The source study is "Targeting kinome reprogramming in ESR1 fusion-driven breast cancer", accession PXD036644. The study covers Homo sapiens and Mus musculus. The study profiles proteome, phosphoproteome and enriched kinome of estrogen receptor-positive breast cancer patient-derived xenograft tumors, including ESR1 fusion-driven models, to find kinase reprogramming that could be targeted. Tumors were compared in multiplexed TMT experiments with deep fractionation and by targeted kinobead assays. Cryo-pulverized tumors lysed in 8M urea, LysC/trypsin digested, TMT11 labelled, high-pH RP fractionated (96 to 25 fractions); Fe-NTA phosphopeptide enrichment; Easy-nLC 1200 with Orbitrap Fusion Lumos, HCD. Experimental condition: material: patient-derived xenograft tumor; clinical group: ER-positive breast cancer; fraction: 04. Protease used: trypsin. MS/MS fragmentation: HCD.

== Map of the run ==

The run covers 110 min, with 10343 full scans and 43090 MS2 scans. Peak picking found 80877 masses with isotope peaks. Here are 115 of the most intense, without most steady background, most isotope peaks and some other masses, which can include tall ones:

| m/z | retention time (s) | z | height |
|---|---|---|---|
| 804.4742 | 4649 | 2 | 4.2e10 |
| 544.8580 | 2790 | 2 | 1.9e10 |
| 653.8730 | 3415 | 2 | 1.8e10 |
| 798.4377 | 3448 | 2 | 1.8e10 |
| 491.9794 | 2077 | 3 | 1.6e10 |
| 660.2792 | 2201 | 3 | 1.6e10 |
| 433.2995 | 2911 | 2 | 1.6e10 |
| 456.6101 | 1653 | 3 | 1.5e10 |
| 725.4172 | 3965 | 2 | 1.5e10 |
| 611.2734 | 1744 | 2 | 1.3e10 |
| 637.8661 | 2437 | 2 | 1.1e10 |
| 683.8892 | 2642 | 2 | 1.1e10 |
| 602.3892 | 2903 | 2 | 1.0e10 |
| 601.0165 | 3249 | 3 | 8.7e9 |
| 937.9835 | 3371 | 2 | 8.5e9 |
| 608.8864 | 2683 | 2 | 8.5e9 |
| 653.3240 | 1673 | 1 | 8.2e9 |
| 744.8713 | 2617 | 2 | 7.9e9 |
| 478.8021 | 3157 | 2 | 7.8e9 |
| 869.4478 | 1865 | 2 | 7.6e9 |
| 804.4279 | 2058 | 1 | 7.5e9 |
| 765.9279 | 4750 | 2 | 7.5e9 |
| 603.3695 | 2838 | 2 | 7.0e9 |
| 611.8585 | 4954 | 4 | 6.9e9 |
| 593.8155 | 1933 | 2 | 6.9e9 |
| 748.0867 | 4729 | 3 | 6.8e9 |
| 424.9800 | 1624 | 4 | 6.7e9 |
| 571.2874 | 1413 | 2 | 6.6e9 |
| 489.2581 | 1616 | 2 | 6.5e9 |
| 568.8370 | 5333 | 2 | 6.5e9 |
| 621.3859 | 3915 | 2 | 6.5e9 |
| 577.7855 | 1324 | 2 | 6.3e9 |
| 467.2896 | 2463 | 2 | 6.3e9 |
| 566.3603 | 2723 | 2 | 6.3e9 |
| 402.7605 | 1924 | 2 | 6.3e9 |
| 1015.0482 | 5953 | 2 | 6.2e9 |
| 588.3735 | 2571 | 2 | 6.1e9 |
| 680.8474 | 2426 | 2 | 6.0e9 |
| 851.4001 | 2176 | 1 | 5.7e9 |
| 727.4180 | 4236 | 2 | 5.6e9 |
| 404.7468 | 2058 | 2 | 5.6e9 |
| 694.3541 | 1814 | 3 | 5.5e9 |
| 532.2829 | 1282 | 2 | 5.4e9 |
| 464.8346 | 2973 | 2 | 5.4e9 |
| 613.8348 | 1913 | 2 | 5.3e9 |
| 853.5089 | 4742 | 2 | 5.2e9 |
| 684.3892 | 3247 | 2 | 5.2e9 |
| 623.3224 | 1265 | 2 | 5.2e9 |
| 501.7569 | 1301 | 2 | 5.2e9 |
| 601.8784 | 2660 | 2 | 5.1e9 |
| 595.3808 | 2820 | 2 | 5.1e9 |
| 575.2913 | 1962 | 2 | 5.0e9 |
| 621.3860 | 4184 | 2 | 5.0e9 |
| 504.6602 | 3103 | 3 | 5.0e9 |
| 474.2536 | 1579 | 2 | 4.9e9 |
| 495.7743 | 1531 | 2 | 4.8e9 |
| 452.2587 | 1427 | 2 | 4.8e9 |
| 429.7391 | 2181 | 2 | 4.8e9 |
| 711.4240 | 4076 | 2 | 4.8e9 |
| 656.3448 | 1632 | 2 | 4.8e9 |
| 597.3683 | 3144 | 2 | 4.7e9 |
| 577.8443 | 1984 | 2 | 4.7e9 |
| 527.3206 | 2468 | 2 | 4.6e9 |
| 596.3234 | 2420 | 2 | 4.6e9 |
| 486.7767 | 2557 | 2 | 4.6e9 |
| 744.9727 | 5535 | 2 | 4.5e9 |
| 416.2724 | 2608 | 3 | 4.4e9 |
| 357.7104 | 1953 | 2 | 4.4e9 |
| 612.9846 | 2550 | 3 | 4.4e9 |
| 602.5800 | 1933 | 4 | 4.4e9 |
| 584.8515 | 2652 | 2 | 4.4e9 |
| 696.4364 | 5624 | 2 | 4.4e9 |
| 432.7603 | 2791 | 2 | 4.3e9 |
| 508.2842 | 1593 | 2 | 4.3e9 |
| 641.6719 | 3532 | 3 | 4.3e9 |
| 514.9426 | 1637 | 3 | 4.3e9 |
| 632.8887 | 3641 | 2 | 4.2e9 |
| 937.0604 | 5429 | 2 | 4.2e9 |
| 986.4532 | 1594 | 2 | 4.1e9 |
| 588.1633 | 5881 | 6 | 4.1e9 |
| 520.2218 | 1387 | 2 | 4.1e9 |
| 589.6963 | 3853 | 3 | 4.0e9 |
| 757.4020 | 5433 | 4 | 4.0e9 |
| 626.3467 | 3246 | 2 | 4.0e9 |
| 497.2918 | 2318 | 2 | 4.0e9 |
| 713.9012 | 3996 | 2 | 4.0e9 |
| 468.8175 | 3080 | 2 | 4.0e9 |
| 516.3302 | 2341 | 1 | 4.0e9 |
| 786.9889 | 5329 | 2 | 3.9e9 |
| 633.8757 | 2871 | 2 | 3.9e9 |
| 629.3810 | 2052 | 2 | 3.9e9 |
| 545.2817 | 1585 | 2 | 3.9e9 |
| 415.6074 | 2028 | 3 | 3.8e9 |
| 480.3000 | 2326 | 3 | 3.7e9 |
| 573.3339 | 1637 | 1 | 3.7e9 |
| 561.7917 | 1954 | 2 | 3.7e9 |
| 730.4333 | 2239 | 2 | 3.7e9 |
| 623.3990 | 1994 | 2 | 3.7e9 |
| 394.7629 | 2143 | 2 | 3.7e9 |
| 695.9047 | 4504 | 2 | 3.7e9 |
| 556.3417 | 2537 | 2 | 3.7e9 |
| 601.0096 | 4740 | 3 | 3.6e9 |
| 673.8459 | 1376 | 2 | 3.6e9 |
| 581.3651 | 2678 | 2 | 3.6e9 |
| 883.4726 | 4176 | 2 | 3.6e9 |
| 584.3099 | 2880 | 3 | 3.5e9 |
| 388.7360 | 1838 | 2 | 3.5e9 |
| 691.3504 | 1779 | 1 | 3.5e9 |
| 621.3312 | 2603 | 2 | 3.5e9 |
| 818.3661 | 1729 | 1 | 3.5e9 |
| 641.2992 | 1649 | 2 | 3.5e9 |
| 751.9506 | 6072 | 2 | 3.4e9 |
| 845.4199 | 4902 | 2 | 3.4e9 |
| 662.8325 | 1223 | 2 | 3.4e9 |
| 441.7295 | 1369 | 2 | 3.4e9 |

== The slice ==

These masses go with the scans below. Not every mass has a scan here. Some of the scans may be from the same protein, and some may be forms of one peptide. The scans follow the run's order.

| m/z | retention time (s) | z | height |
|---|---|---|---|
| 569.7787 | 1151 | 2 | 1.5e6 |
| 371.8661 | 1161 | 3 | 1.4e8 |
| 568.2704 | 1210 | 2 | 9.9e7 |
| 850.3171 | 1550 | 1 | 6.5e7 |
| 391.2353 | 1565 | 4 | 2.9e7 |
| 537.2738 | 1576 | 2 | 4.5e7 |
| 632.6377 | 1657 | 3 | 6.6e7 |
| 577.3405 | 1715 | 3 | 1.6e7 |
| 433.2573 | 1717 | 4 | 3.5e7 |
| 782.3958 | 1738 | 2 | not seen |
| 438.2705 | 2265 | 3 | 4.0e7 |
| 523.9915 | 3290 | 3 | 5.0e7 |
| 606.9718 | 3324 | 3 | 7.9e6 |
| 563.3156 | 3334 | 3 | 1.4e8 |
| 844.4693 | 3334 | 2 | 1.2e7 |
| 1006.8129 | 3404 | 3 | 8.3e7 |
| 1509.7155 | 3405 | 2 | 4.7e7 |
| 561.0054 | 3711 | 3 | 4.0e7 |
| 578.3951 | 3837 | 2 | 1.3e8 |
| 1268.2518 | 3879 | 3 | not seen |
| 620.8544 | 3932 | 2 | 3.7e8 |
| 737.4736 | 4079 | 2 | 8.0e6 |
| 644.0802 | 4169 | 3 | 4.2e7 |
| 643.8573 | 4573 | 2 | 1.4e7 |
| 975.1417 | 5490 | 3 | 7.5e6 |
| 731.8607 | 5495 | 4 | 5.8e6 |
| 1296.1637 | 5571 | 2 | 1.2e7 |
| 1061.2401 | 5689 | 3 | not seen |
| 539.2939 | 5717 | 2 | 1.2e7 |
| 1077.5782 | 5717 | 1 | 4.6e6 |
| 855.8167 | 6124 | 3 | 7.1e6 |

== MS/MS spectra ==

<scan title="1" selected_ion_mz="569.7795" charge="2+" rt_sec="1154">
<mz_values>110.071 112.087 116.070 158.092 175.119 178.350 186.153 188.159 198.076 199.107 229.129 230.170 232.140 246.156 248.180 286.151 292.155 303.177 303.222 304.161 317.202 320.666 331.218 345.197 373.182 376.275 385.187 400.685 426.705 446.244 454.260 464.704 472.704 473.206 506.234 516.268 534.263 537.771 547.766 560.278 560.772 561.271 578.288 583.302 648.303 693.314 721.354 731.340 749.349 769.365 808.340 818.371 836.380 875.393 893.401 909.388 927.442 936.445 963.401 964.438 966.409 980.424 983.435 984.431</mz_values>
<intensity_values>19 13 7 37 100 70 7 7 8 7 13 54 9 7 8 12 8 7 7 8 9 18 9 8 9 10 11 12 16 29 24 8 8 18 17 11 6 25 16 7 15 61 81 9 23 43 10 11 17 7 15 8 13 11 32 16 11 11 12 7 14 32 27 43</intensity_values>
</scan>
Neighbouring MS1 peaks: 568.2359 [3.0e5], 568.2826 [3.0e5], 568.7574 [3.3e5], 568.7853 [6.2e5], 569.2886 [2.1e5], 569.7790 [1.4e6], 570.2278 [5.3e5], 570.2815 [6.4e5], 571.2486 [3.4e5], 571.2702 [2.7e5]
Fragment matches:
175.119  y1+ +R
246.156  y2+ +A
303.177  y3+ +G
578.288  y6+ +STS
693.314  y7+ +D
808.340  y8+ +D
331.218  b1+ +(tmt)-T
446.244  b2+ +D
561.271  b3+ +D
648.303  b4+ +S
749.349  b5+ +T
836.380  b6+ +S
893.401  b7+ +G
964.438  b8+ +A
158.092  y1-NH3+
229.129  y2-NH3+
286.151  y3-NH3+
373.182  y4-NH3+
560.278  y6-H2O+
731.340  b5-H2O+
818.371  b6-H2O+
875.393  b7-H2O+
303.222  a1+
721.354  a5+
936.445  a8+
560.772  parent-H2O++
112.087  R-NH3 immonium
230.170  intact tag
Best hit: (tmt)-TDDSTSGAR (99%)
Protein: Zinc finger CCCH domain-containing protein 11A (ZC3H11A, O75152, Homo sapiens) (or a close relative)

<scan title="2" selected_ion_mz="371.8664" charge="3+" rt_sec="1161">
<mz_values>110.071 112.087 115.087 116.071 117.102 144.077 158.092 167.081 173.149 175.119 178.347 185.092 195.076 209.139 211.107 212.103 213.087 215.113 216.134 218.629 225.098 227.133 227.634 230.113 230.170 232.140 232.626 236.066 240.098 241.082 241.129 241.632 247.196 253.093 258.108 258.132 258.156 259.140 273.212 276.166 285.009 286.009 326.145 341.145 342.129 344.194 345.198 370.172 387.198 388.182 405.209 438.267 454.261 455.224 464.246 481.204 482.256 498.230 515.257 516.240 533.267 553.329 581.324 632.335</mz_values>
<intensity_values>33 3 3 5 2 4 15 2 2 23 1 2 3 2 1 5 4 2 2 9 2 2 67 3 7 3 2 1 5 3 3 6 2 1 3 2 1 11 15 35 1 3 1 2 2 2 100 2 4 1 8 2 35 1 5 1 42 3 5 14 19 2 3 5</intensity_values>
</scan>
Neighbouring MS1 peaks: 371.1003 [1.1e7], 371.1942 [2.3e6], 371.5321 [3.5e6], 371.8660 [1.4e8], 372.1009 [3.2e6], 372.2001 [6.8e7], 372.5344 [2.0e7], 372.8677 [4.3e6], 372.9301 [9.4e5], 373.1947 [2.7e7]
Fragment matches:
175.119  y1+ +R
276.166  y2+ +T
405.209  y3+ +E
533.267  y4+ +Q
632.335  y5+ +V
345.198  b1+ +(tmt)-D
482.256  b2+ +H
241.632  b2++
581.324  b3+ +V
158.092  y1-NH3+
258.156  y2-H2O+
259.140  y2-NH3+
387.198  y3-H2O+
388.182  y3-NH3+
515.257  y4-H2O+
516.240  y4-NH3+
258.132  y4-H2O++
464.246  b2-H2O+
232.626  b2-H2O++
454.261  a2+
553.329  a3+
230.113  internal-QE-CO
240.098  internal-QE-H2O
258.108  internal-QE
110.071  H immonium
112.087  R-NH3 immonium
230.170  intact tag
Best hit: (tmt)-DHVQETR (99%)
Protein: RRP12-like protein (RRP12, Q5JTH9, Homo sapiens)

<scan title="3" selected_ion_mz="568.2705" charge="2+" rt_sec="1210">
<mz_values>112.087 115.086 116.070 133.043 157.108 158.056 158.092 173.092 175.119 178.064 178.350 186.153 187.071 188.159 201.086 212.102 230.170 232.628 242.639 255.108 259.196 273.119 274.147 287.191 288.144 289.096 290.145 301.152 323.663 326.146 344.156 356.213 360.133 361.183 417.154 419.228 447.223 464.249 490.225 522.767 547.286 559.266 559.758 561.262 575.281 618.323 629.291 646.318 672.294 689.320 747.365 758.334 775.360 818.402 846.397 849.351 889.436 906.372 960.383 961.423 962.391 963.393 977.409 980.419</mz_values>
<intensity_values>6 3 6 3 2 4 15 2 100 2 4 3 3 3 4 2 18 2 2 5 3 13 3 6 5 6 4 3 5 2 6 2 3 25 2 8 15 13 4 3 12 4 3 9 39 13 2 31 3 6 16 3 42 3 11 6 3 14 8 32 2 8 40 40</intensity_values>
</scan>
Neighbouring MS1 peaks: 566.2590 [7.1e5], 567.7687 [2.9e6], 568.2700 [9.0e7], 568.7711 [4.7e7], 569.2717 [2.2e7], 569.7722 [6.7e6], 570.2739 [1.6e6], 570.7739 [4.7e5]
Fragment matches:
175.119  y1+ +R
290.145  y2+ +D
361.183  y3+ +A
490.225  y4+ +E
561.262  y5+ +A
689.320  y6+ +Q
849.351  y7+ +C(cam)
287.191  b1+ +(tmt)-G
447.223  b2+ +C(cam)
575.281  b3+ +Q
646.318  b4+ +A
775.360  b5+ +E
846.397  b6+ +A
961.423  b7+ +D
157.108  y1-H2O+
158.092  y1-NH3+
273.119  y2-NH3+
344.156  y3-NH3+
672.294  y6-NH3+
629.291  b4-NH3+
758.334  b5-NH3+
259.196  a1+
419.228  a2+
547.286  a3+
618.323  a4+
747.365  a5+
818.402  a6+
559.266  parent-H2O++
559.758  parent-NH3++
173.092  internal-AE-CO
187.071  internal-AD
201.086  internal-AE
289.096  internal-C(cam)Q
360.133  internal-C(cam)QA
112.087  R-NH3 immonium
133.043  C(cam) immonium
230.170  intact tag
Best hit: (tmt)-GC(cam)QAEADR (99%)
Protein: RRP12-like protein (RRP12, Q5JTH9, Homo sapiens)

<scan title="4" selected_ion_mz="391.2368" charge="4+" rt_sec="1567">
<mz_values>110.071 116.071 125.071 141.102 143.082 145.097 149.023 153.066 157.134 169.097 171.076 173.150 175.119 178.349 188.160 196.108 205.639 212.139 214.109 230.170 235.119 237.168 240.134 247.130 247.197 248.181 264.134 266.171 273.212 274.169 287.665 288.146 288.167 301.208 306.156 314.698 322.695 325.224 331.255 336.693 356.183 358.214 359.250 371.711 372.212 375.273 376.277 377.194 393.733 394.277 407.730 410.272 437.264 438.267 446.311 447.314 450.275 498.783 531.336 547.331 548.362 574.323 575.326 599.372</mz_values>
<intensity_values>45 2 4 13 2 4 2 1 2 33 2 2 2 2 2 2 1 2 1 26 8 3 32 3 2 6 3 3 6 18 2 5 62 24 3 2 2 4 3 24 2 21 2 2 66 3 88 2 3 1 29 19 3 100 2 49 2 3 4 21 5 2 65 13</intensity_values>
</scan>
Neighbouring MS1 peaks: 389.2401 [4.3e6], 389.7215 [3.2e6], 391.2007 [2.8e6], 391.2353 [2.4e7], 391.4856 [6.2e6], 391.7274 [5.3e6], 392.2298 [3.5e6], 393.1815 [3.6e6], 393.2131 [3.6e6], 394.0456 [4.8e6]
Fragment matches:
376.277  y1+ +K(tmt)
447.314  y2+ +A
548.362  y3+ +T
301.208  b1+ +(tmt)-A
438.267  b2+ +H
575.326  b3+ +H
288.167  b3++
336.693  b4++ +P
372.212  b5++ +A
407.730  b6++ +A
359.250  y1-NH3+
531.336  y3-NH3+
266.171  y3-NH3++
437.264  y7-NH3++
498.783  b8-H2O++
273.212  a1+
410.272  a2+
547.331  a3+
141.102  internal-PA-CO
143.082  internal-AA
169.097  internal-PA
235.119  internal-HP
240.134  internal-PAA
306.156  internal-HPA
377.194  internal-HPAA
110.071  H immonium
230.170  intact tag
Best hit: (tmt)-AHHPAAISTAK(tmt) (99%)
Protein: RRP12-like protein (RRP12, Q5JTH9, Homo sapiens)

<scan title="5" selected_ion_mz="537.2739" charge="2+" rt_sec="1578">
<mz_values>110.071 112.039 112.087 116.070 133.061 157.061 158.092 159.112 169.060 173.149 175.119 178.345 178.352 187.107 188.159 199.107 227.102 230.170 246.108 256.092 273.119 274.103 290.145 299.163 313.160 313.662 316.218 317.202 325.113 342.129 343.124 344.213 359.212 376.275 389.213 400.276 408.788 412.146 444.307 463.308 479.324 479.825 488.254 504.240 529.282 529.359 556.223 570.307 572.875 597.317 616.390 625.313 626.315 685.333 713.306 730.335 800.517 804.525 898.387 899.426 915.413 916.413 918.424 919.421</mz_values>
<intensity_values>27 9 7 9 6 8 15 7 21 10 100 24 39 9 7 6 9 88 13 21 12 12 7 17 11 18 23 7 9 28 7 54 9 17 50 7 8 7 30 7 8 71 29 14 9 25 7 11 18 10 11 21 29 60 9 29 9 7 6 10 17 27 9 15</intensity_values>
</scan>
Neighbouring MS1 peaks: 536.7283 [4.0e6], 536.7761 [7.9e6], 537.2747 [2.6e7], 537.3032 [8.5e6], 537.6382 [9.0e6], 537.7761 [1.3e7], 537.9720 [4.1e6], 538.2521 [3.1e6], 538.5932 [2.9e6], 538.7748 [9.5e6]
Fragment matches:
175.119  y1+ +R
290.145  y2+ +D
389.213  y3+ +V
504.240  y4+ +D
730.335  y6+ +PE
344.213  b1+ +(tmt)-N
570.307  b3+ +PE
685.333  b4+ +D
899.426  b6+ +VD
158.092  y1-NH3+
273.119  y2-NH3+
713.306  y6-NH3+
316.218  a1+
342.129  internal-PED
556.223  internal-PEDVD
112.087  R-NH3 immonium
230.170  intact tag
Best hit: (tmt)-NPEDVDR (99%)
Protein: Casein kinase I isoform epsilon (CSNK1E, P49674, Homo sapiens)

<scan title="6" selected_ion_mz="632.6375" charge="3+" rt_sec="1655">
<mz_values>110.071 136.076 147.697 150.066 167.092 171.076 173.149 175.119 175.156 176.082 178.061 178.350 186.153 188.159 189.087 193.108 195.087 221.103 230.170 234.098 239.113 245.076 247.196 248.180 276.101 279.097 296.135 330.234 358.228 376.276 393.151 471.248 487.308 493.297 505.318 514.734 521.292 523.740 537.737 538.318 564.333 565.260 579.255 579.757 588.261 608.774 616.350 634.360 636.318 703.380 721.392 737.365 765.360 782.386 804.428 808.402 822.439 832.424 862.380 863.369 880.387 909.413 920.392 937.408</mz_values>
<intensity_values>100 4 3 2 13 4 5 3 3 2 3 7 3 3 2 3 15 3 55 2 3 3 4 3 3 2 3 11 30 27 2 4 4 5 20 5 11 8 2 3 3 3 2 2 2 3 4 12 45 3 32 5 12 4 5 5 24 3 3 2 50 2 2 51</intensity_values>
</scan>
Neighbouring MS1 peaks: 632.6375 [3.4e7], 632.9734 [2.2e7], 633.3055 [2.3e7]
Fragment matches:
376.276  y1+ +K(tmt)
505.318  y2+ +E
634.360  y3+ +E
721.392  y4+ +S
822.439  y5+ +T
358.228  b1+ +(tmt)-Q
521.292  b2+ +Y
636.318  b3+ +D
765.360  b4+ +E
880.387  b5+ +D
937.408  b6+ +G
537.737  b7++ +H
588.261  b8++ +T
487.308  y2-H2O+
616.350  y3-H2O+
703.380  y4-H2O+
804.428  y5-H2O+
471.248  y6-H2O++
862.380  b5-H2O+
863.369  b5-NH3+
579.255  b8-H2O++
330.234  a1+
493.297  a2+
737.365  a4+
909.413  a6+
167.092  internal-GH-CO
171.076  internal-TS-H2O
189.087  internal-TS
195.087  internal-GH
221.103  internal-HT-H2O
239.113  internal-HT
245.076  internal-DE
279.097  internal-YD
296.135  internal-GHT
110.071  H immonium
136.076  Y immonium
230.170  intact tag
579.757  b8-H2O++ M+1
Best hit: (tmt)-QYDEDGHTSEEK(tmt) (99%)
Protein: Kinesin light chain 4 (KLC4, Q9NSK0, Homo sapiens)

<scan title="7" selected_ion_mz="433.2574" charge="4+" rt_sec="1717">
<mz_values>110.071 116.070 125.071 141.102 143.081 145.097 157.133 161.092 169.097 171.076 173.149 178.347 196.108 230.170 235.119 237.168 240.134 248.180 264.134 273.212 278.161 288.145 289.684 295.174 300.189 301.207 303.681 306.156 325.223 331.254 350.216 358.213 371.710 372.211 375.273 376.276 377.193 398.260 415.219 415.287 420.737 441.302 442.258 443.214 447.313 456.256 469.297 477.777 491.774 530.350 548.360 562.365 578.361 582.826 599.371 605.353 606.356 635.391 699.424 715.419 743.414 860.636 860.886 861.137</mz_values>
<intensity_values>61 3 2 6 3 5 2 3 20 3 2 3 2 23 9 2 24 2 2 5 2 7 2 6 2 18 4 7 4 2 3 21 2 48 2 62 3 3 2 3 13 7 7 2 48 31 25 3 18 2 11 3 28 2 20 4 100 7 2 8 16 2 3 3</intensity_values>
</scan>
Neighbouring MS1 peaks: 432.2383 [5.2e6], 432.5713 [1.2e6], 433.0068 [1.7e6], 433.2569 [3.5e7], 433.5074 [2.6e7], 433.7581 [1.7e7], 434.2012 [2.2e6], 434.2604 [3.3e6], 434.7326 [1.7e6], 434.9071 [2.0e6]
Against scan 4, the neutral mass is about 168.08 Da heavier. The peaks in common include scan 4's b1+, y1+, y2+ and y3+. Moved by the same mass, divided by the ion's charge: that scan's b2+ to 606.356 (b4+ here), b3+ to 743.414 (b5+ here), b3++ to 372.211 (b5++ here), b4++ to 420.737 (b6++ here), b5++ to 456.256 (b7++ here).
Fragment matches:
376.276  y1+ +K(tmt)
447.313  y2+ +A
548.360  y3+ +T
635.391  y4+ +S
301.207  b1+ +(tmt)-A
398.260  b2+ +P
469.297  b3+ +A
606.356  b4+ +H
303.681  b4++
743.414  b5+ +H
372.211  b5++
420.737  b6++ +P
456.256  b7++ +A
491.774  b8++ +A
530.350  y3-H2O+
582.826  b10-H2O++
273.212  a1+
441.302  a3+
578.361  a4+
715.419  a5+
141.102  internal-PA-CO
143.081  internal-AA
169.097  internal-PA
235.119  internal-HP
240.134  internal-PAA
306.156  internal-PAH
377.193  internal-HPAA
443.214  internal-PAHH
110.071  H immonium
230.170  intact tag
Best hit: (tmt)-APAHHPAAISTAK(tmt) (99%)
Protein: RRP12-like protein (RRP12, Q5JTH9, Homo sapiens)

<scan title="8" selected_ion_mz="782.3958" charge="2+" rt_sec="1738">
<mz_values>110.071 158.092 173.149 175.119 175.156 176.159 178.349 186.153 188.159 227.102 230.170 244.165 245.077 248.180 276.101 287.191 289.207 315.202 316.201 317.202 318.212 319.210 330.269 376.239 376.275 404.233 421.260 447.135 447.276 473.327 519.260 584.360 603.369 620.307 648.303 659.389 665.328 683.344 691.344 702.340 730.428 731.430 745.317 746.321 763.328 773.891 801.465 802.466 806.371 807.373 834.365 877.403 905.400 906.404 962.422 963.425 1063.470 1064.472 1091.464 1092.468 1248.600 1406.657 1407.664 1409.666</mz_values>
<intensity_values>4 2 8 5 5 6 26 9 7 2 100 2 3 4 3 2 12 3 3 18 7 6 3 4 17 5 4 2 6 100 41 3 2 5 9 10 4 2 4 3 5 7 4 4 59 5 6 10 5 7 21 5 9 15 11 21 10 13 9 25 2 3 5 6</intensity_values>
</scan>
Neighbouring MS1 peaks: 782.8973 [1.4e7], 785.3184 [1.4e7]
Fragment matches:
376.275  y1+ +K(tmt)
473.327  y2+ +P
659.389  y4+ +GE
730.428  y5+ +A
801.465  y6+ +A
317.202  b1+ +(tmt)-S
404.233  b2+ +S
519.260  b3+ +D
648.303  b4+ +E
763.328  b5+ +D
834.365  b6+ +A
905.400  b7+ +A
962.422  b8+ +G
1091.464  b9+ +E
584.360  y3-H2O+
745.317  b5-H2O+
289.207  a1+
376.239  a2+
620.307  a4+
806.371  a6+
877.403  a7+
1063.470  a9+
773.891  parent-NH3++
227.102  internal-EP
245.077  internal-DE
447.135  internal-SDED
230.170  intact tag
Best hit: (tmt)-SSDEDAAGEPK(tmt) (99%)
Protein: DNA-directed RNA polymerase III subunit RPC3 (POLR3C, Q9BUI4, Homo sapiens)

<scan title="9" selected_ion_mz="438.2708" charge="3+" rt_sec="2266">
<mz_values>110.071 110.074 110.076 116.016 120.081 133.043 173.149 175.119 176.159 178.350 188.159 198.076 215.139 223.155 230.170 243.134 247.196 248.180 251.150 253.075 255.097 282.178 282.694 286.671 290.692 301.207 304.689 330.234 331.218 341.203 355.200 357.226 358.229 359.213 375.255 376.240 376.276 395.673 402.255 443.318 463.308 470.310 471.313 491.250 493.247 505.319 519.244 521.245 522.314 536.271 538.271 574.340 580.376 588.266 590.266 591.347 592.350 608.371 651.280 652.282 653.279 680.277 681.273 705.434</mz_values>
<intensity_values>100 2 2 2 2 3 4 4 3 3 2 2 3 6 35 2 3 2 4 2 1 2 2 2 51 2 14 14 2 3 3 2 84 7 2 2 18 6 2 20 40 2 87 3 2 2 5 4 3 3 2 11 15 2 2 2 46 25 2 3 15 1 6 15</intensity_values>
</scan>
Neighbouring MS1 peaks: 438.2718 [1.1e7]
Fragment matches:
376.276  y1+ +K(tmt)
463.308  y2+ +S
592.350  y3+ +E
705.434  y4+ +I
358.229  b1+ +(tmt)-Q
471.313  b2+ +L
608.371  b3+ +H
304.689  b3++
223.155  y2-H2O++
574.340  y3-H2O+
591.347  b3-NH3+
330.234  a1+
443.318  a2+
580.376  a3+
215.139  internal-IE-CO
243.134  internal-IE
251.150  internal-LH
110.071  H immonium
230.170  intact tag
Best hit: (tmt)-QLHIESK(tmt) (99%)
Protein: Casein kinase I isoform epsilon (CSNK1E, P49674, Homo sapiens) (or a close relative)

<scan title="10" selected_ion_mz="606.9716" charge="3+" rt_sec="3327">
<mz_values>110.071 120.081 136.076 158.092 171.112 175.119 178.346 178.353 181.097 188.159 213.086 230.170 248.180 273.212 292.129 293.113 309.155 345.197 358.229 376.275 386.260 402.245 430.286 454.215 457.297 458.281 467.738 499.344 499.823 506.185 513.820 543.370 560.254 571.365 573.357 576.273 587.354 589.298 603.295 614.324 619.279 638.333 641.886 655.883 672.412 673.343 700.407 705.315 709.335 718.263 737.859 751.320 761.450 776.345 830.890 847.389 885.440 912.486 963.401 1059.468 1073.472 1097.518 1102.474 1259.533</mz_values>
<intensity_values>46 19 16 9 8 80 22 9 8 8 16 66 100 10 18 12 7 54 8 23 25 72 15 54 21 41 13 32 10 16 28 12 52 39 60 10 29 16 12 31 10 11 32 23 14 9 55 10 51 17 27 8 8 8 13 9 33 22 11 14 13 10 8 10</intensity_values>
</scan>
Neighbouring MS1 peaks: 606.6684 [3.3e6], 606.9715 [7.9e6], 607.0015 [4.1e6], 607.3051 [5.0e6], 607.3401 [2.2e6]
Fragment matches:
175.119  y1+ +R
402.245  y3+ +VQ
614.324  y5+ +PD
885.440  y8+ +AAE
560.254  y10++ +PD(na)
737.859  y13++ +ILE
345.197  b1+ +(tmt)-D
458.281  b2+ +I
571.365  b3+ +L
700.407  b4+ +E
158.092  y1-NH3+
1102.474  y10-NH3+
430.286  a2+
543.370  a3+
672.412  a4+
506.185  internal-PD(na)AAE
230.170  intact tag
Best hit: (tmt)-DILEPDAAEPDVQR + a sodium ion in place of a proton (+21.982 Da) (site open) (90%)
Protein: Gasdermin-D (GSDMD, P57764, Homo sapiens)

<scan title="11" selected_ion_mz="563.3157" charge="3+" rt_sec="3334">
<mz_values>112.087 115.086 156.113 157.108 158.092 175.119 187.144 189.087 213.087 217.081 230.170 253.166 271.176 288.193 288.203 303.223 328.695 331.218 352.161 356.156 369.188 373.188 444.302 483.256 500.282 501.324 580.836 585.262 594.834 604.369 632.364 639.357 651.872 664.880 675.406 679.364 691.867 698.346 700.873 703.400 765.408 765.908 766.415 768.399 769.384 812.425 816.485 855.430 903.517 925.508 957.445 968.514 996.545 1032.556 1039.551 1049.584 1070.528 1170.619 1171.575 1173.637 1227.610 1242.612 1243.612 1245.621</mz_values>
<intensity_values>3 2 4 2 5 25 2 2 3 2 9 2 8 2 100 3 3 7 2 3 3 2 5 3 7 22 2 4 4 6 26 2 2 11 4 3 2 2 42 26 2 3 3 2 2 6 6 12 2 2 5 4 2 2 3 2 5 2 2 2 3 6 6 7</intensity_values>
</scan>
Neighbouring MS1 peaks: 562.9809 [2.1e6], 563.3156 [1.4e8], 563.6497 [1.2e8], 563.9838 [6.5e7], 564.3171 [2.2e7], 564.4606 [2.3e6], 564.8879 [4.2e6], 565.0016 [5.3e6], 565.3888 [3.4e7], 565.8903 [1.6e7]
Fragment matches:
175.119  y1+ +R
288.203  y2+ +L
500.282  y4+ +PD
328.695  y5++ +R
679.364  y12++
331.218  b1+ +(tmt)-T
444.302  b2+ +L
501.324  b3+ +G
632.364  b4+ +M
703.400  b5+ +A
816.485  b6+ +I
903.517  b7+ +S
1032.556  b8+ +E
594.834  b9++ +R
700.873  b11++ +PD
157.108  y1-H2O+
158.092  y1-NH3+
271.176  y2-NH3+
483.256  y4-NH3+
639.357  y5-NH3+
768.399  y6-NH3+
855.430  y7-NH3+
968.514  y8-NH3+
1039.551  y9-NH3+
1227.610  y11-NH3+
691.867  b11-H2O++
303.223  a1+
604.369  a4+
675.406  a5+
189.087  internal-SE-CO
213.087  internal-PD
217.081  internal-SE
369.188  internal-RPD
373.188  internal-LGMA
112.087  R-NH3 immonium
230.170  intact tag
Best hit: (tmt)-TLGMAISERPDLR (99%)
Protein: RRP12-like protein (RRP12, Q5JTH9, Homo sapiens)

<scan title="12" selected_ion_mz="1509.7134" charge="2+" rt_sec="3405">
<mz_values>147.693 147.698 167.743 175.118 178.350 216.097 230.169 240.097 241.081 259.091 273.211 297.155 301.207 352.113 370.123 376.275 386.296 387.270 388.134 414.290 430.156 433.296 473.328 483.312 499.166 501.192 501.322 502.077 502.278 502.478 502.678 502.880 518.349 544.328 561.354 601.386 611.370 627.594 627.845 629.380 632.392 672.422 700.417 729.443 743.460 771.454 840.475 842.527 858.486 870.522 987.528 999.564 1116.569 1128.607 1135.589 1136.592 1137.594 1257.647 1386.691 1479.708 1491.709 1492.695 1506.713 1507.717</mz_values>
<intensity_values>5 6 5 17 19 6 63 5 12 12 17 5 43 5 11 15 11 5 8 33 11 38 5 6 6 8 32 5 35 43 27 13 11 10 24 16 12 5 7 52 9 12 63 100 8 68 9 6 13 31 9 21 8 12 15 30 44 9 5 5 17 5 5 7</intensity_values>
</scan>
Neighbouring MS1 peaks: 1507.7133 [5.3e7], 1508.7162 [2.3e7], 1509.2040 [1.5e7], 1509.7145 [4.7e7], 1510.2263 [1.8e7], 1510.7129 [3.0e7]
Fragment matches:
376.275  y1+ +K(tmt)
433.296  y2+ +G
561.354  y3+ +Q
632.392  y4+ +A
729.443  y5+ +P
858.486  y6+ +E
987.528  y7+ +E
1116.569  y8+ +E
301.207  b1+ +(tmt)-A
414.290  b2+ +L
501.322  b3+ +S
629.380  b4+ +Q
700.417  b5+ +A
771.454  b6+ +A
870.522  b7+ +V
999.564  b8+ +E
1128.607  b9+ +E
1257.647  b10+ +E
1386.691  b11+ +E
544.328  y3-NH3+
840.475  y6-H2O+
483.312  b3-H2O+
611.370  b4-H2O+
273.211  a1+
386.296  a2+
473.328  a3+
601.386  a4+
672.422  a5+
743.460  a6+
842.527  a7+
216.097  internal-SQ
241.081  internal-EE-H2O
259.091  internal-EE
297.155  internal-PAQ
370.123  internal-EEE-H2O
388.134  internal-EEE
230.169  intact tag
Best hit: (tmt)-ALSQAAVEEEEEEEEEEEPAQGK(tmt) (99%)
Protein: RRP12-like protein (RRP12, Q5JTH9, Homo sapiens)

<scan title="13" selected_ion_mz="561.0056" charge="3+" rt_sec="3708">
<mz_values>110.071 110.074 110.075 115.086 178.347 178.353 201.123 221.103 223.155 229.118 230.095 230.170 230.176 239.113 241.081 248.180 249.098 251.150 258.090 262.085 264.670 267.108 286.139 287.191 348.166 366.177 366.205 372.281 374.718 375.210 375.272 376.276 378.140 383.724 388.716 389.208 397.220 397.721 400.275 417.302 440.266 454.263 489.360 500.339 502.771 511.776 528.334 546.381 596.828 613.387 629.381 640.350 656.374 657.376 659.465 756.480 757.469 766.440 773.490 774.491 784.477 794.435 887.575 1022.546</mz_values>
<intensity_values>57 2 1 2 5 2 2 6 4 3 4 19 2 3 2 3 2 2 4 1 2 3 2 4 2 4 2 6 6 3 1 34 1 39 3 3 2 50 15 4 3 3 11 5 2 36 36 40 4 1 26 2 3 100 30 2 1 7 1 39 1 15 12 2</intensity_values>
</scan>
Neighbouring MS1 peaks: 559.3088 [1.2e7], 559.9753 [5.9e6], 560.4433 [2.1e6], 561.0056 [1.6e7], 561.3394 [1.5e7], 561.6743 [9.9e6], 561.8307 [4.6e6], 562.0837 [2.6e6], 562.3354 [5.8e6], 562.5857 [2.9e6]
Fragment matches:
376.276  y1+ +K(tmt)
489.360  y2+ +I
546.381  y3+ +G
659.465  y4+ +L
774.491  y5+ +D
887.575  y6+ +I
287.191  b1+ +(tmt)-G
400.275  b2+ +I
528.334  b3+ +Q
657.376  b4+ +E
794.435  b5+ +H
397.721  b5++
454.263  b6++ +I
1022.546  b7+ +D
511.776  b7++
596.828  b9++ +LG
756.480  y5-H2O+
757.469  y5-NH3+
640.350  b4-NH3+
388.716  b5-H2O++
389.208  b5-NH3++
502.771  b7-H2O++
372.281  a2+
500.339  a3+
629.381  a4+
766.440  a5+
201.123  internal-ID-CO
223.155  internal-HI-CO
229.118  internal-ID
239.113  internal-EH-CO
249.098  internal-EH-H2O
251.150  internal-HI
267.108  internal-EH
286.139  internal-DLG
366.177  internal-HID
110.071  H immonium
230.170  intact tag
Best hit: (tmt)-GIQEHIDLGIK(tmt) (99%)
Protein: Large ribosomal subunit protein uL5 (RPL11, P62913, Homo sapiens)

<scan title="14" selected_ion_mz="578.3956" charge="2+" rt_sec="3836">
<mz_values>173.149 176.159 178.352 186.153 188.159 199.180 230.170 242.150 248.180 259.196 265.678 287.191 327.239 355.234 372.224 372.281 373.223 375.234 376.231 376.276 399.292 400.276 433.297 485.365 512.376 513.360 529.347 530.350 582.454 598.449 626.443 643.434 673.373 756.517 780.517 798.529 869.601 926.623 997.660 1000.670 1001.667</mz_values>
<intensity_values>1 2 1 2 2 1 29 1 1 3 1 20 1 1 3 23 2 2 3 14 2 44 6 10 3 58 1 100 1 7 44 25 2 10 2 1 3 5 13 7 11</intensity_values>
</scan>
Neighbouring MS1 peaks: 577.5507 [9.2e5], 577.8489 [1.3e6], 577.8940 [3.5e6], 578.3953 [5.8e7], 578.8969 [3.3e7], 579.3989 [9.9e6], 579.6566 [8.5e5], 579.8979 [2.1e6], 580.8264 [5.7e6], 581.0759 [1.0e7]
Fragment matches:
376.276  y1+ +K(tmt)
433.297  y2+ +G
530.350  y3+ +P
643.434  y4+ +L
756.517  y5+ +I
869.601  y6+ +I
287.191  b1+ +(tmt)-G
400.276  b2+ +I
513.360  b3+ +I
626.443  b4+ +L
780.517  b6+ +PG
259.196  a1+
372.281  a2+
485.365  a3+
598.449  a4+
230.170  intact tag
Best hit: (tmt)-GIILPGK(tmt) (85%); alternatively (tmt)-GLLLPGK(tmt) (10%)
Protein: Large ribosomal subunit protein uL5 (RPL11, P62913, Homo sapiens)

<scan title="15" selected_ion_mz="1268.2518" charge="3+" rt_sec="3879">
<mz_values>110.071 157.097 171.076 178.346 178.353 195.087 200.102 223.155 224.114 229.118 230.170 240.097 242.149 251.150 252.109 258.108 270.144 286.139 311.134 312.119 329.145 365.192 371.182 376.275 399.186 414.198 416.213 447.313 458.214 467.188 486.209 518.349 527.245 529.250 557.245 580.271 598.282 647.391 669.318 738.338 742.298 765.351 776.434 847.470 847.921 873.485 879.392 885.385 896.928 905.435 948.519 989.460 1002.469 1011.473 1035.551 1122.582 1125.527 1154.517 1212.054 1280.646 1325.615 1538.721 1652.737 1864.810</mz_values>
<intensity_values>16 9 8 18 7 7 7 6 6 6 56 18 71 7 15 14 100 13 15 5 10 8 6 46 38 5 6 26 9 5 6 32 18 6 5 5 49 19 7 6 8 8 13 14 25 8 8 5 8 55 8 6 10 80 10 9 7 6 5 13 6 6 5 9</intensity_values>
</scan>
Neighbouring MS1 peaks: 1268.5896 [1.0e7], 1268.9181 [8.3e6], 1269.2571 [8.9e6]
Fragment matches:
376.275  y1+ +K(tmt)
447.313  y2+ +A
518.349  y3+ +A
647.391  y4+ +E
776.434  y5+ +E
847.470  y6+ +A
948.519  y7+ +T
1035.551  y8+ +S
1122.582  y9+ +S
1280.646  y11+ +GT
847.921  y14++ +REE
905.435  y15++ +D
1011.473  y17++ +PD
1125.527  y19++ +LD
171.076  b2+ +(ac)-AG
270.144  b3+ +V
399.186  b4+ +E
527.245  b5+ +Q
598.282  b6+ +A
669.318  b7+ +A
1154.517  b12+
896.928  y15-NH3++
1002.469  y17-H2O++
580.271  b6-H2O+
738.338  b8-H2O+
242.149  a3+
157.097  internal-GV
195.087  internal-GH
200.102  internal-QA
223.155  internal-HL-CO
229.118  internal-VE
240.097  internal-EQ-H2O
251.150  internal-HL
252.109  internal-GGH
258.108  internal-EQ
286.139  internal-GVE
311.134  internal-EQA-H2O
329.145  internal-EQA
365.192  internal-HLN
414.198  internal-GVEQ
742.298  internal-PDDREE
110.071  H immonium
230.170  intact tag
Best hit: (ac)-AGVEQAASFGGHLNGDLDPDDREEGTSSTAEEAAK(tmt) (99%)
Protein: Methionine aminopeptidase 2 (Metap2, O08663, Mus musculus)

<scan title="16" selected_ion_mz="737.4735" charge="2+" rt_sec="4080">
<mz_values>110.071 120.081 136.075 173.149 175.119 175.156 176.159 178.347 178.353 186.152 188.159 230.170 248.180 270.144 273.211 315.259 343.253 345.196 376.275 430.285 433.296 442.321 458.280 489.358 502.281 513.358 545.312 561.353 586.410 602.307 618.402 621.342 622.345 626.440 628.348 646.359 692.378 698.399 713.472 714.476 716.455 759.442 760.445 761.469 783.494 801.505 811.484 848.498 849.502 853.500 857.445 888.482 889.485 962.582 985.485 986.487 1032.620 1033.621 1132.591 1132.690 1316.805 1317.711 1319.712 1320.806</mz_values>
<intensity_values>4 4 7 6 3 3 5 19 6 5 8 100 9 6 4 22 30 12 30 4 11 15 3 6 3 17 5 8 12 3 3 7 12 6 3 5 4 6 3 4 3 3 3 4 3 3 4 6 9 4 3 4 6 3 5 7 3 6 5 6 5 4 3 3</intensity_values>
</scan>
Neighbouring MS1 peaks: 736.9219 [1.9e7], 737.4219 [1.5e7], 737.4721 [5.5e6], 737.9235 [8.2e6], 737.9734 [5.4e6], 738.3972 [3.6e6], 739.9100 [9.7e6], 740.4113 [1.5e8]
Fragment matches:
376.275  y1+ +K(tmt)
433.296  y2+ +G
561.353  y3+ +Q
761.469  y5+ +SI
848.498  y6+ +S
1032.620  y8+ +AI
343.253  b1+ +(tmt)-I
442.321  b2+ +V
513.358  b3+ +A
626.440  b4+ +I
713.472  b5+ +S
315.259  a1+
230.170  intact tag
Best hit: (tmt)-IVAISSIQGK(tmt) (99%)
Protein: Dehydrogenase/reductase SDR family member 7B (DHRS7B, Q6IAN0, Homo sapiens)

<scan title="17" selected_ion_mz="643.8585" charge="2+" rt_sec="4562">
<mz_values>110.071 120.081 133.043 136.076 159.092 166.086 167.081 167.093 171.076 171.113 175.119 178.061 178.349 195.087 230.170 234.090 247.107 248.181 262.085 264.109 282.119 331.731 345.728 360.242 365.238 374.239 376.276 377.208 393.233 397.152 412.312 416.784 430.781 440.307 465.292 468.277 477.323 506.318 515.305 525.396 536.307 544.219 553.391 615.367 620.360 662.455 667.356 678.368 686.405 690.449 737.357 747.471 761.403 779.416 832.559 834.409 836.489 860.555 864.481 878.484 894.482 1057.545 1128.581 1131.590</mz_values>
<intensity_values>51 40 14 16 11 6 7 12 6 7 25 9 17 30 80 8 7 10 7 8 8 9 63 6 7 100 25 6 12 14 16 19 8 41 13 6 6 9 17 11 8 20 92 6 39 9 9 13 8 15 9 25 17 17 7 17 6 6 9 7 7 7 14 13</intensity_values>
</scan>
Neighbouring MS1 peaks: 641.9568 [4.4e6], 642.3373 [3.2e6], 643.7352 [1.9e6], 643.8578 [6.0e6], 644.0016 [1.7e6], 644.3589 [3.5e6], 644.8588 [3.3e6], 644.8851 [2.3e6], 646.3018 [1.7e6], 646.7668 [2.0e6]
Fragment matches:
175.119  y1+ +R
667.356  y5+
894.482  y7+ +LN
393.233  b1+ +(tmt)-Y
506.318  b2+ +L
620.360  b3+ +N
864.481  b5+ +PF
365.238  a1+
836.489  a5+
120.081  F immonium
136.076  Y immonium
230.170  intact tag
Best hit: (tmt)-YLNPFFTR (98%)
Protein: Sodium/hydrogen exchanger 8 (SLC9A8, Q9Y2E8, Homo sapiens)

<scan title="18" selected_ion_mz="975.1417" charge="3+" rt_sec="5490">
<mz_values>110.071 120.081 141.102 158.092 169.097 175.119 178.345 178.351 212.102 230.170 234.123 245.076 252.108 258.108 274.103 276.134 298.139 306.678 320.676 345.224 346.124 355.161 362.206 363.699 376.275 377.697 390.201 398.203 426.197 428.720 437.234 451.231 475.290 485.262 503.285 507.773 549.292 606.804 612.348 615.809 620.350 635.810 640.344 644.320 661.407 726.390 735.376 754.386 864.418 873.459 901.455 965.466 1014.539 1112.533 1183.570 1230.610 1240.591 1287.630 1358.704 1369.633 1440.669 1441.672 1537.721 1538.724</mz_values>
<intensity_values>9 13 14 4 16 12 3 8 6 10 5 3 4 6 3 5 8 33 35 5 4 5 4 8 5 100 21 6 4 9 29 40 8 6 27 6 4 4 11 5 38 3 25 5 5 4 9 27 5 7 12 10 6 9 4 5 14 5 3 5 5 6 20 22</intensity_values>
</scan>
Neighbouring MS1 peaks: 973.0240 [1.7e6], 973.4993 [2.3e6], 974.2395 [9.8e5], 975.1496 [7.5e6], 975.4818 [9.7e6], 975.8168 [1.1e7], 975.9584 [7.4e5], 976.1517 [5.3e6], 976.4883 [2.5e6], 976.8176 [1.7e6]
Fragment matches:
175.119  y1+ +R
345.224  y3+ +GL
620.350  y5+ +FQ
735.376  y6+ +D
864.418  y7+ +E
965.466  y8+ +T
1112.533  y9+ +F
1183.570  y10+ +A
1240.591  y11+ +G
1369.633  y12+ +E
1440.669  y13+ +A
1537.721  y14+ +P
390.201  b1+ +(tmt)-C(cam)
503.285  b2+ +L
640.344  b3+ +H
320.676  b3++
754.386  b4+ +N
377.697  b4++
901.455  b5+ +F
451.231  b5++
1014.539  b6+ +L
507.773  b6++
1230.610  b8+ +TD
615.809  b8++
1287.630  b9+ +G
644.320  b9++
158.092  y1-NH3+
549.292  b7-H2O++
606.804  b8-H2O++
635.810  b9-NH3++
362.206  a1+
475.290  a2+
612.348  a3+
726.390  a4+
873.459  a5+
141.102  internal-PA-CO
169.097  internal-PA
245.076  internal-ED
252.108  internal-HN
258.108  internal-AEG
274.103  internal-TDG
276.134  internal-FQ
298.139  internal-PAE
346.124  internal-TED
355.161  internal-PAEG
426.197  internal-PAEGA
110.071  H immonium
120.081  F immonium
230.170  intact tag
1441.672  y13+ M+1
1538.724  y14+ M+1
Best hit: (tmt)-C(cam)LHNFLTDGVPAEGAFTEDFQGLR (99%)
Protein: Gasdermin-D (GSDMD, P57764, Homo sapiens)

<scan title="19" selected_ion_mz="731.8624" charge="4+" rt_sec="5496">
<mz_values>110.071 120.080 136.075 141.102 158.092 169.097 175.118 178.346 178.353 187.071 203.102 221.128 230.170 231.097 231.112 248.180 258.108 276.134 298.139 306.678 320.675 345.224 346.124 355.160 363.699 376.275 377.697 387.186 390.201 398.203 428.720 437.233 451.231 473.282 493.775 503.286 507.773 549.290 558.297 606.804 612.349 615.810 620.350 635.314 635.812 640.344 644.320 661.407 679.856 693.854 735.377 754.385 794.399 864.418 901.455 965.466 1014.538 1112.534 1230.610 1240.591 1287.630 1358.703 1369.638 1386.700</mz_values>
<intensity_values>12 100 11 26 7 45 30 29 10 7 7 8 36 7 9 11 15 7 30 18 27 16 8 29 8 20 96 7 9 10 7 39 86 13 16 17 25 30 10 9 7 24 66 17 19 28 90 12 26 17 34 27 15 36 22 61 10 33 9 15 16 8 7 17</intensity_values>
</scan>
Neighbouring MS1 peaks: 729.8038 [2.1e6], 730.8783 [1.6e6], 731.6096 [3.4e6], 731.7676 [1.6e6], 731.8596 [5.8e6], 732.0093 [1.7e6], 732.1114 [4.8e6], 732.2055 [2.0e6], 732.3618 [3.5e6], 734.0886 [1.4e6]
Fragment matches:
175.118  y1+ +R
345.224  y3+ +GL
473.282  y4+ +Q
620.350  y5+ +F
735.377  y6+ +D
864.418  y7+ +E
965.466  y8+ +T
1112.534  y9+ +F
1240.591  y11+ +GA
1369.638  y12+ +E
390.201  b1+ +(tmt)-C(cam)
503.286  b2+ +L
640.344  b3+ +H
320.675  b3++
754.385  b4+ +N
377.697  b4++
901.455  b5+ +F
451.231  b5++
1014.538  b6+ +L
507.773  b6++
558.297  b7++ +T
1230.610  b8+ +D
615.810  b8++
1287.630  b9+ +G
644.320  b9++
1386.700  b10+ +V
693.854  b10++
158.092  y1-NH3+
549.290  b7-H2O++
606.804  b8-H2O++
635.314  b9-H2O++
635.812  b9-NH3++
612.349  a3+
1358.703  a10+
141.102  internal-PA-CO
169.097  internal-PA
187.071  internal-EG
203.102  internal-TE-CO
231.097  internal-TE
258.108  internal-AEG
276.134  internal-FQ
298.139  internal-PAE
346.124  internal-TED
355.160  internal-PAEG
387.186  internal-LTDG
110.071  H immonium
120.080  F immonium
230.170  intact tag
Best hit: (tmt)-C(cam)LHNFLTDGVPAEGAFTEDFQGLR selected as M+1 (99%)
Protein: Gasdermin-D (GSDMD, P57764, Homo sapiens)

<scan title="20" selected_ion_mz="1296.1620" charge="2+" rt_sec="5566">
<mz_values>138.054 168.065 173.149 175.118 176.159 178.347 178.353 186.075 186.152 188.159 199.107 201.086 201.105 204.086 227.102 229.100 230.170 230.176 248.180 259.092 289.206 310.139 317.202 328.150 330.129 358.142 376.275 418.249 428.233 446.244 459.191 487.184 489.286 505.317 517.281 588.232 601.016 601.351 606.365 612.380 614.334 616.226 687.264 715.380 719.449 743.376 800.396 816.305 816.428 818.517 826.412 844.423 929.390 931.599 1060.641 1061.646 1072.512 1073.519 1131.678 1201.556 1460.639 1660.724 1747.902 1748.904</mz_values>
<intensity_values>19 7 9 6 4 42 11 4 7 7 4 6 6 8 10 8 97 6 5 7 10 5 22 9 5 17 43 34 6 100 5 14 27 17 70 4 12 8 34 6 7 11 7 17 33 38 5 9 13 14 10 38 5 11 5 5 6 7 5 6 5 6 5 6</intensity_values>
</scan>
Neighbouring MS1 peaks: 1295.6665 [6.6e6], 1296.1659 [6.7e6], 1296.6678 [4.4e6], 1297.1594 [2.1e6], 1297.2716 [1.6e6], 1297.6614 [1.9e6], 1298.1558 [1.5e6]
Fragment matches:
376.275  y1+ +K(tmt)
505.317  y2+ +E
606.365  y3+ +T
719.449  y4+ +L
818.517  y5+ +V
931.599  y6+ +L
1060.641  y7+ +E
1131.678  y8+ +A
317.202  b1+ +(tmt)-S
446.244  b2+ +E
517.281  b3+ +A
614.334  b4+ +P
743.376  b5+ +E
844.423  b6+ +T
1072.512  b8+ +PM
1201.556  b9+ +E
816.428  y12-H2O++
428.233  b2-H2O+
826.412  b6-H2O+
289.206  a1+
418.249  a2+
489.286  a3+
715.380  a5+
199.107  internal-TP
201.086  internal-EA
201.105  internal-PM-CO
227.102  internal-PE
229.100  internal-PM
259.092  internal-EE
310.139  internal-PET-H2O
328.150  internal-PET
330.129  internal-EEA
358.142  internal-PME
459.191  internal-ETPM
487.184  internal-PMEE
616.226  internal-PMEEE
687.264  internal-PMEEEA
230.170  intact tag
1061.646  y7+ M+1
1073.519  b8+ M+1
Best hit: (tmt)-SEAPETPMEEEAELVLTEK(tmt) selected as M+1 (99%)
Protein: RRP12-like protein (RRP12, Q5JTH9, Homo sapiens)

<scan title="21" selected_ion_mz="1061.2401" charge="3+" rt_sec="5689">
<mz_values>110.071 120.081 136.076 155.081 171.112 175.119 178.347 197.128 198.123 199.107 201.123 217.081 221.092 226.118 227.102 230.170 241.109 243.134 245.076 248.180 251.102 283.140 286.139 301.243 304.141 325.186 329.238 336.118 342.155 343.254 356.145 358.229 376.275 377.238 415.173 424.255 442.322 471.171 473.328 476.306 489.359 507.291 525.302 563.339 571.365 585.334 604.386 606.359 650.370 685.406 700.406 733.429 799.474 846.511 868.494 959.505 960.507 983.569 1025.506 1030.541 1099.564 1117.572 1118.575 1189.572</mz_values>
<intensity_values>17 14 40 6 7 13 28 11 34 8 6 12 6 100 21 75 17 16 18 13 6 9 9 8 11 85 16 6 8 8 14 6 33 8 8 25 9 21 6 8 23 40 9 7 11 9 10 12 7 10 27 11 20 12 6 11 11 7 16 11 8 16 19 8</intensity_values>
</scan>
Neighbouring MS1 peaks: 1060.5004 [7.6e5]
Fragment matches:
376.275  y1+ +K(tmt)
489.359  y2+ +L
604.386  y3+ +D
733.429  y4+ +E
846.511  y5+ +L
983.569  y6+ +H
329.238  b1+ +(tmt)-V
442.322  b2+ +L
571.365  b3+ +E
700.406  b4+ +E
799.474  b5+ +V
959.505  b6+ +C(cam)
1030.541  b7+ +A
1117.572  b8+ +S
1099.564  b8-H2O+
301.243  a1+
226.118  internal-PGA
283.140  internal-PQG
585.334  internal-PGALFV
110.071  H immonium
120.081  F immonium
230.170  intact tag
960.507  b6+ M+1
1118.575  b8+ M+1
Best hit: (tmt)-VLEEVC(cam)ASPQGPGALFVQSHLEDLK(tmt) (99%)
Protein: RRP12-like protein (RRP12, Q5JTH9, Homo sapiens)

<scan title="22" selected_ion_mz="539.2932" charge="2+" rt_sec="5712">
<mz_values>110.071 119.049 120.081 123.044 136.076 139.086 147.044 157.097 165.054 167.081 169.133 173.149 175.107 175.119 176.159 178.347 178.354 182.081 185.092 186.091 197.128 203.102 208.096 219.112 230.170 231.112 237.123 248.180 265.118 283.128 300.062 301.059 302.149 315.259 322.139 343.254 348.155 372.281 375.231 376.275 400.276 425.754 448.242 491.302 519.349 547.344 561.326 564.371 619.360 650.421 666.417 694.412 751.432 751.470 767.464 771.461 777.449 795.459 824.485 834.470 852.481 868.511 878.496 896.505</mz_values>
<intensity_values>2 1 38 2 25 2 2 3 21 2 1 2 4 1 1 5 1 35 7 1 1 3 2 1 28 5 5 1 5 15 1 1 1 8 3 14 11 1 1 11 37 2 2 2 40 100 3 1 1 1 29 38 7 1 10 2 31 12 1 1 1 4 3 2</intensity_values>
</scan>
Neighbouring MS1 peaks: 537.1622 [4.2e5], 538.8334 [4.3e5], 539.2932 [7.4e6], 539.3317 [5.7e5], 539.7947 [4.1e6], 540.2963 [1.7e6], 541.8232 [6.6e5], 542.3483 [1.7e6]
Fragment matches:
182.081  y1+ +Y
283.128  y2+ +T
343.254  b1+ +(tmt)-L
400.276  b2+ +G
547.344  b3+ +F
694.412  b4+ +F
795.459  b5+ +T
896.505  b6+ +T
265.118  y2-H2O+
777.449  b5-H2O+
878.496  b6-H2O+
315.259  a1+
372.281  a2+
519.349  a3+
666.417  a4+
767.464  a5+
868.511  a6+
175.107  internal-TT-CO
185.092  internal-TT-H2O
203.102  internal-TT
120.081  F immonium
136.076  Y immonium
230.170  intact tag
Best hit: (tmt)-LGFFTTY (99%)
Protein: RRP12-like protein (RRP12, Q5JTH9, Homo sapiens)

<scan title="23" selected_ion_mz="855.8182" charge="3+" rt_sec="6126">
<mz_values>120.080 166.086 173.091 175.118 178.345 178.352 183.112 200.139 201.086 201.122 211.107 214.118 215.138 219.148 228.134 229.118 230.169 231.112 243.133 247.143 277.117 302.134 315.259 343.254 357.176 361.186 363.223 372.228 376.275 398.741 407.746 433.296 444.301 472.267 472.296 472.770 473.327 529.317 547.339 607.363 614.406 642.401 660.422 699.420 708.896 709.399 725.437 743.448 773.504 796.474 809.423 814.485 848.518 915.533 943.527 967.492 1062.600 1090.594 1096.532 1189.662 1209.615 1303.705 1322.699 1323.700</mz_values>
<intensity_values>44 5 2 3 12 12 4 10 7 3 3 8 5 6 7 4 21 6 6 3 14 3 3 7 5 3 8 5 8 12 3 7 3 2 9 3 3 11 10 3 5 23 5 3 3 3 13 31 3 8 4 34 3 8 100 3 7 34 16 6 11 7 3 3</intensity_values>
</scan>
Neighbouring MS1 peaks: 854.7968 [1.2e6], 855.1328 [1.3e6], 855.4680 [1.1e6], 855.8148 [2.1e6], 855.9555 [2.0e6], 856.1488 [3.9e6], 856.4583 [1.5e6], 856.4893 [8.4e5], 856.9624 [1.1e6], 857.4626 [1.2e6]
Fragment matches:
376.275  y1+ +K(tmt)
433.296  y2+ +G
547.339  y3+ +N
660.422  y4+ +L
773.504  y5+ +L
444.301  b2+ +(tmt)-TL
607.363  b3+ +Y
809.423  b5+ +SD
967.492  b7+ +TG
1096.532  b8+ +E
1209.615  b9+ +L
1322.699  b10+ +I
230.169  intact tag
1323.700  b10+ M+1
Best hit: (tmt)-TLYSDTGELIVEELLLNGK(tmt) (90%)
Protein: DNA-directed RNA polymerase III subunit RPC3 (POLR3C, Q9BUI4, Homo sapiens)

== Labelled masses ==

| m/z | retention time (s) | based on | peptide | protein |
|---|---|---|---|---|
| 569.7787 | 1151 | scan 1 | (tmt)-TDDSTSGAR | ZC3H11A (or a close relative) |
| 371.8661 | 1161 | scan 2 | (tmt)-DHVQETR | RRP12 |
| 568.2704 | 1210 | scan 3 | (tmt)-GC(cam)QAEADR | RRP12 |
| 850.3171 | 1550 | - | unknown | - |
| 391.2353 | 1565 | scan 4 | (tmt)-AHHPAAISTAK(tmt) | RRP12 |
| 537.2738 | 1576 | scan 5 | (tmt)-NPEDVDR | CSNK1E |
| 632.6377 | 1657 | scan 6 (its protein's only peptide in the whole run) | (tmt)-QYDEDGHTSEEK(tmt) | KLC4 (rests on one peptide) |
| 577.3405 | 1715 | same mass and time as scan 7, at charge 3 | (tmt)-APAHHPAAISTAK(tmt) | RRP12 |
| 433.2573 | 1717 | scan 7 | (tmt)-APAHHPAAISTAK(tmt) | RRP12 |
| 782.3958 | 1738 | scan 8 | (tmt)-SSDEDAAGEPK(tmt) | POLR3C |
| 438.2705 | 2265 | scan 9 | (tmt)-QLHIESK(tmt) | CSNK1E (or a close relative) |
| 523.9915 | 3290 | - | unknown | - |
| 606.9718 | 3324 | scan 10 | (tmt)-DILEPDAAEPDVQR, carrying a sodium ion in place of a proton (+21.982 Da) at an undetermined site | GSDMD |
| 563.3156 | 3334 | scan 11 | (tmt)-TLGMAISERPDLR | RRP12 |
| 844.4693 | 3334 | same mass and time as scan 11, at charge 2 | (tmt)-TLGMAISERPDLR | RRP12 |
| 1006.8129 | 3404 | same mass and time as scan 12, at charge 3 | (tmt)-ALSQAAVEEEEEEEEEEEPAQGK(tmt) | RRP12 |
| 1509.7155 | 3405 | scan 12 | (tmt)-ALSQAAVEEEEEEEEEEEPAQGK(tmt) | RRP12 |
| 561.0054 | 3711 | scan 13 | (tmt)-GIQEHIDLGIK(tmt) | RPL11 |
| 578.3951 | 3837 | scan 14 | (tmt)-GIILPGK(tmt) | RPL11 |
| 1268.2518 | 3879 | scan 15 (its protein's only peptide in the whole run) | (ac)-AGVEQAASFGGHLNGDLDPDDREEGTSSTAEEAAK(tmt) | Metap2 (rests on one peptide) |
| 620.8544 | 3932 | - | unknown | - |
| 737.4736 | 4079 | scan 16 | (tmt)-IVAISSIQGK(tmt) | DHRS7B |
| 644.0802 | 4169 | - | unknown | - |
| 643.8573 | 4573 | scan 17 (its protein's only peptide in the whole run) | (tmt)-YLNPFFTR | SLC9A8 (rests on one peptide) |
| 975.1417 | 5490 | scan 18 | (tmt)-C(cam)LHNFLTDGVPAEGAFTEDFQGLR | GSDMD |
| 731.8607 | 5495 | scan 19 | (tmt)-C(cam)LHNFLTDGVPAEGAFTEDFQGLR selected as M+1 | GSDMD |
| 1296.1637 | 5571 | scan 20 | (tmt)-SEAPETPMEEEAELVLTEK(tmt) selected as M+1 | RRP12 |
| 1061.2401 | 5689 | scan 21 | (tmt)-VLEEVC(cam)ASPQGPGALFVQSHLEDLK(tmt) | RRP12 |
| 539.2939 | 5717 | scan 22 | (tmt)-LGFFTTY | RRP12 |
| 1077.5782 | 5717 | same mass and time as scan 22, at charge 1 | (tmt)-LGFFTTY | RRP12 |
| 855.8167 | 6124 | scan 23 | (tmt)-TLYSDTGELIVEELLLNGK(tmt) | POLR3C |

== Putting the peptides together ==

- Scans 2, 3, 4, 7, 11, 12, 20, 21 and 22: 9 peptides of RRP12-like protein (RRP12, Q5JTH9, Homo sapiens). These scans cover residues 72-90, 274-286, 575-588, 646-658, 672-679, 794-818 and 1047-1069 of its 1297 residues.
- Scans 5 and 9: 2 peptides of Casein kinase I isoform epsilon (CSNK1E, P49674, Homo sapiens). These scans cover residues 48-54 and 300-306 of its 416 residues. 1 of the peptides could also come from a close relative.
- Scans 8 and 23: 2 peptides of DNA-directed RNA polymerase III subunit RPC3 (POLR3C, Q9BUI4, Homo sapiens). These scans cover residues 97-115 and 204-214 of its 534 residues.
- Scans 10, 18 and 19: 2 peptides of Gasdermin-D (GSDMD, P57764, Homo sapiens). These scans cover residues 63-76 and 268-291 of its 484 residues.
- Scans 13 and 14: 2 peptides of Large ribosomal subunit protein uL5 (RPL11, P62913, Homo sapiens). These scans cover residues 108-118 and 172-178 of its 178 residues.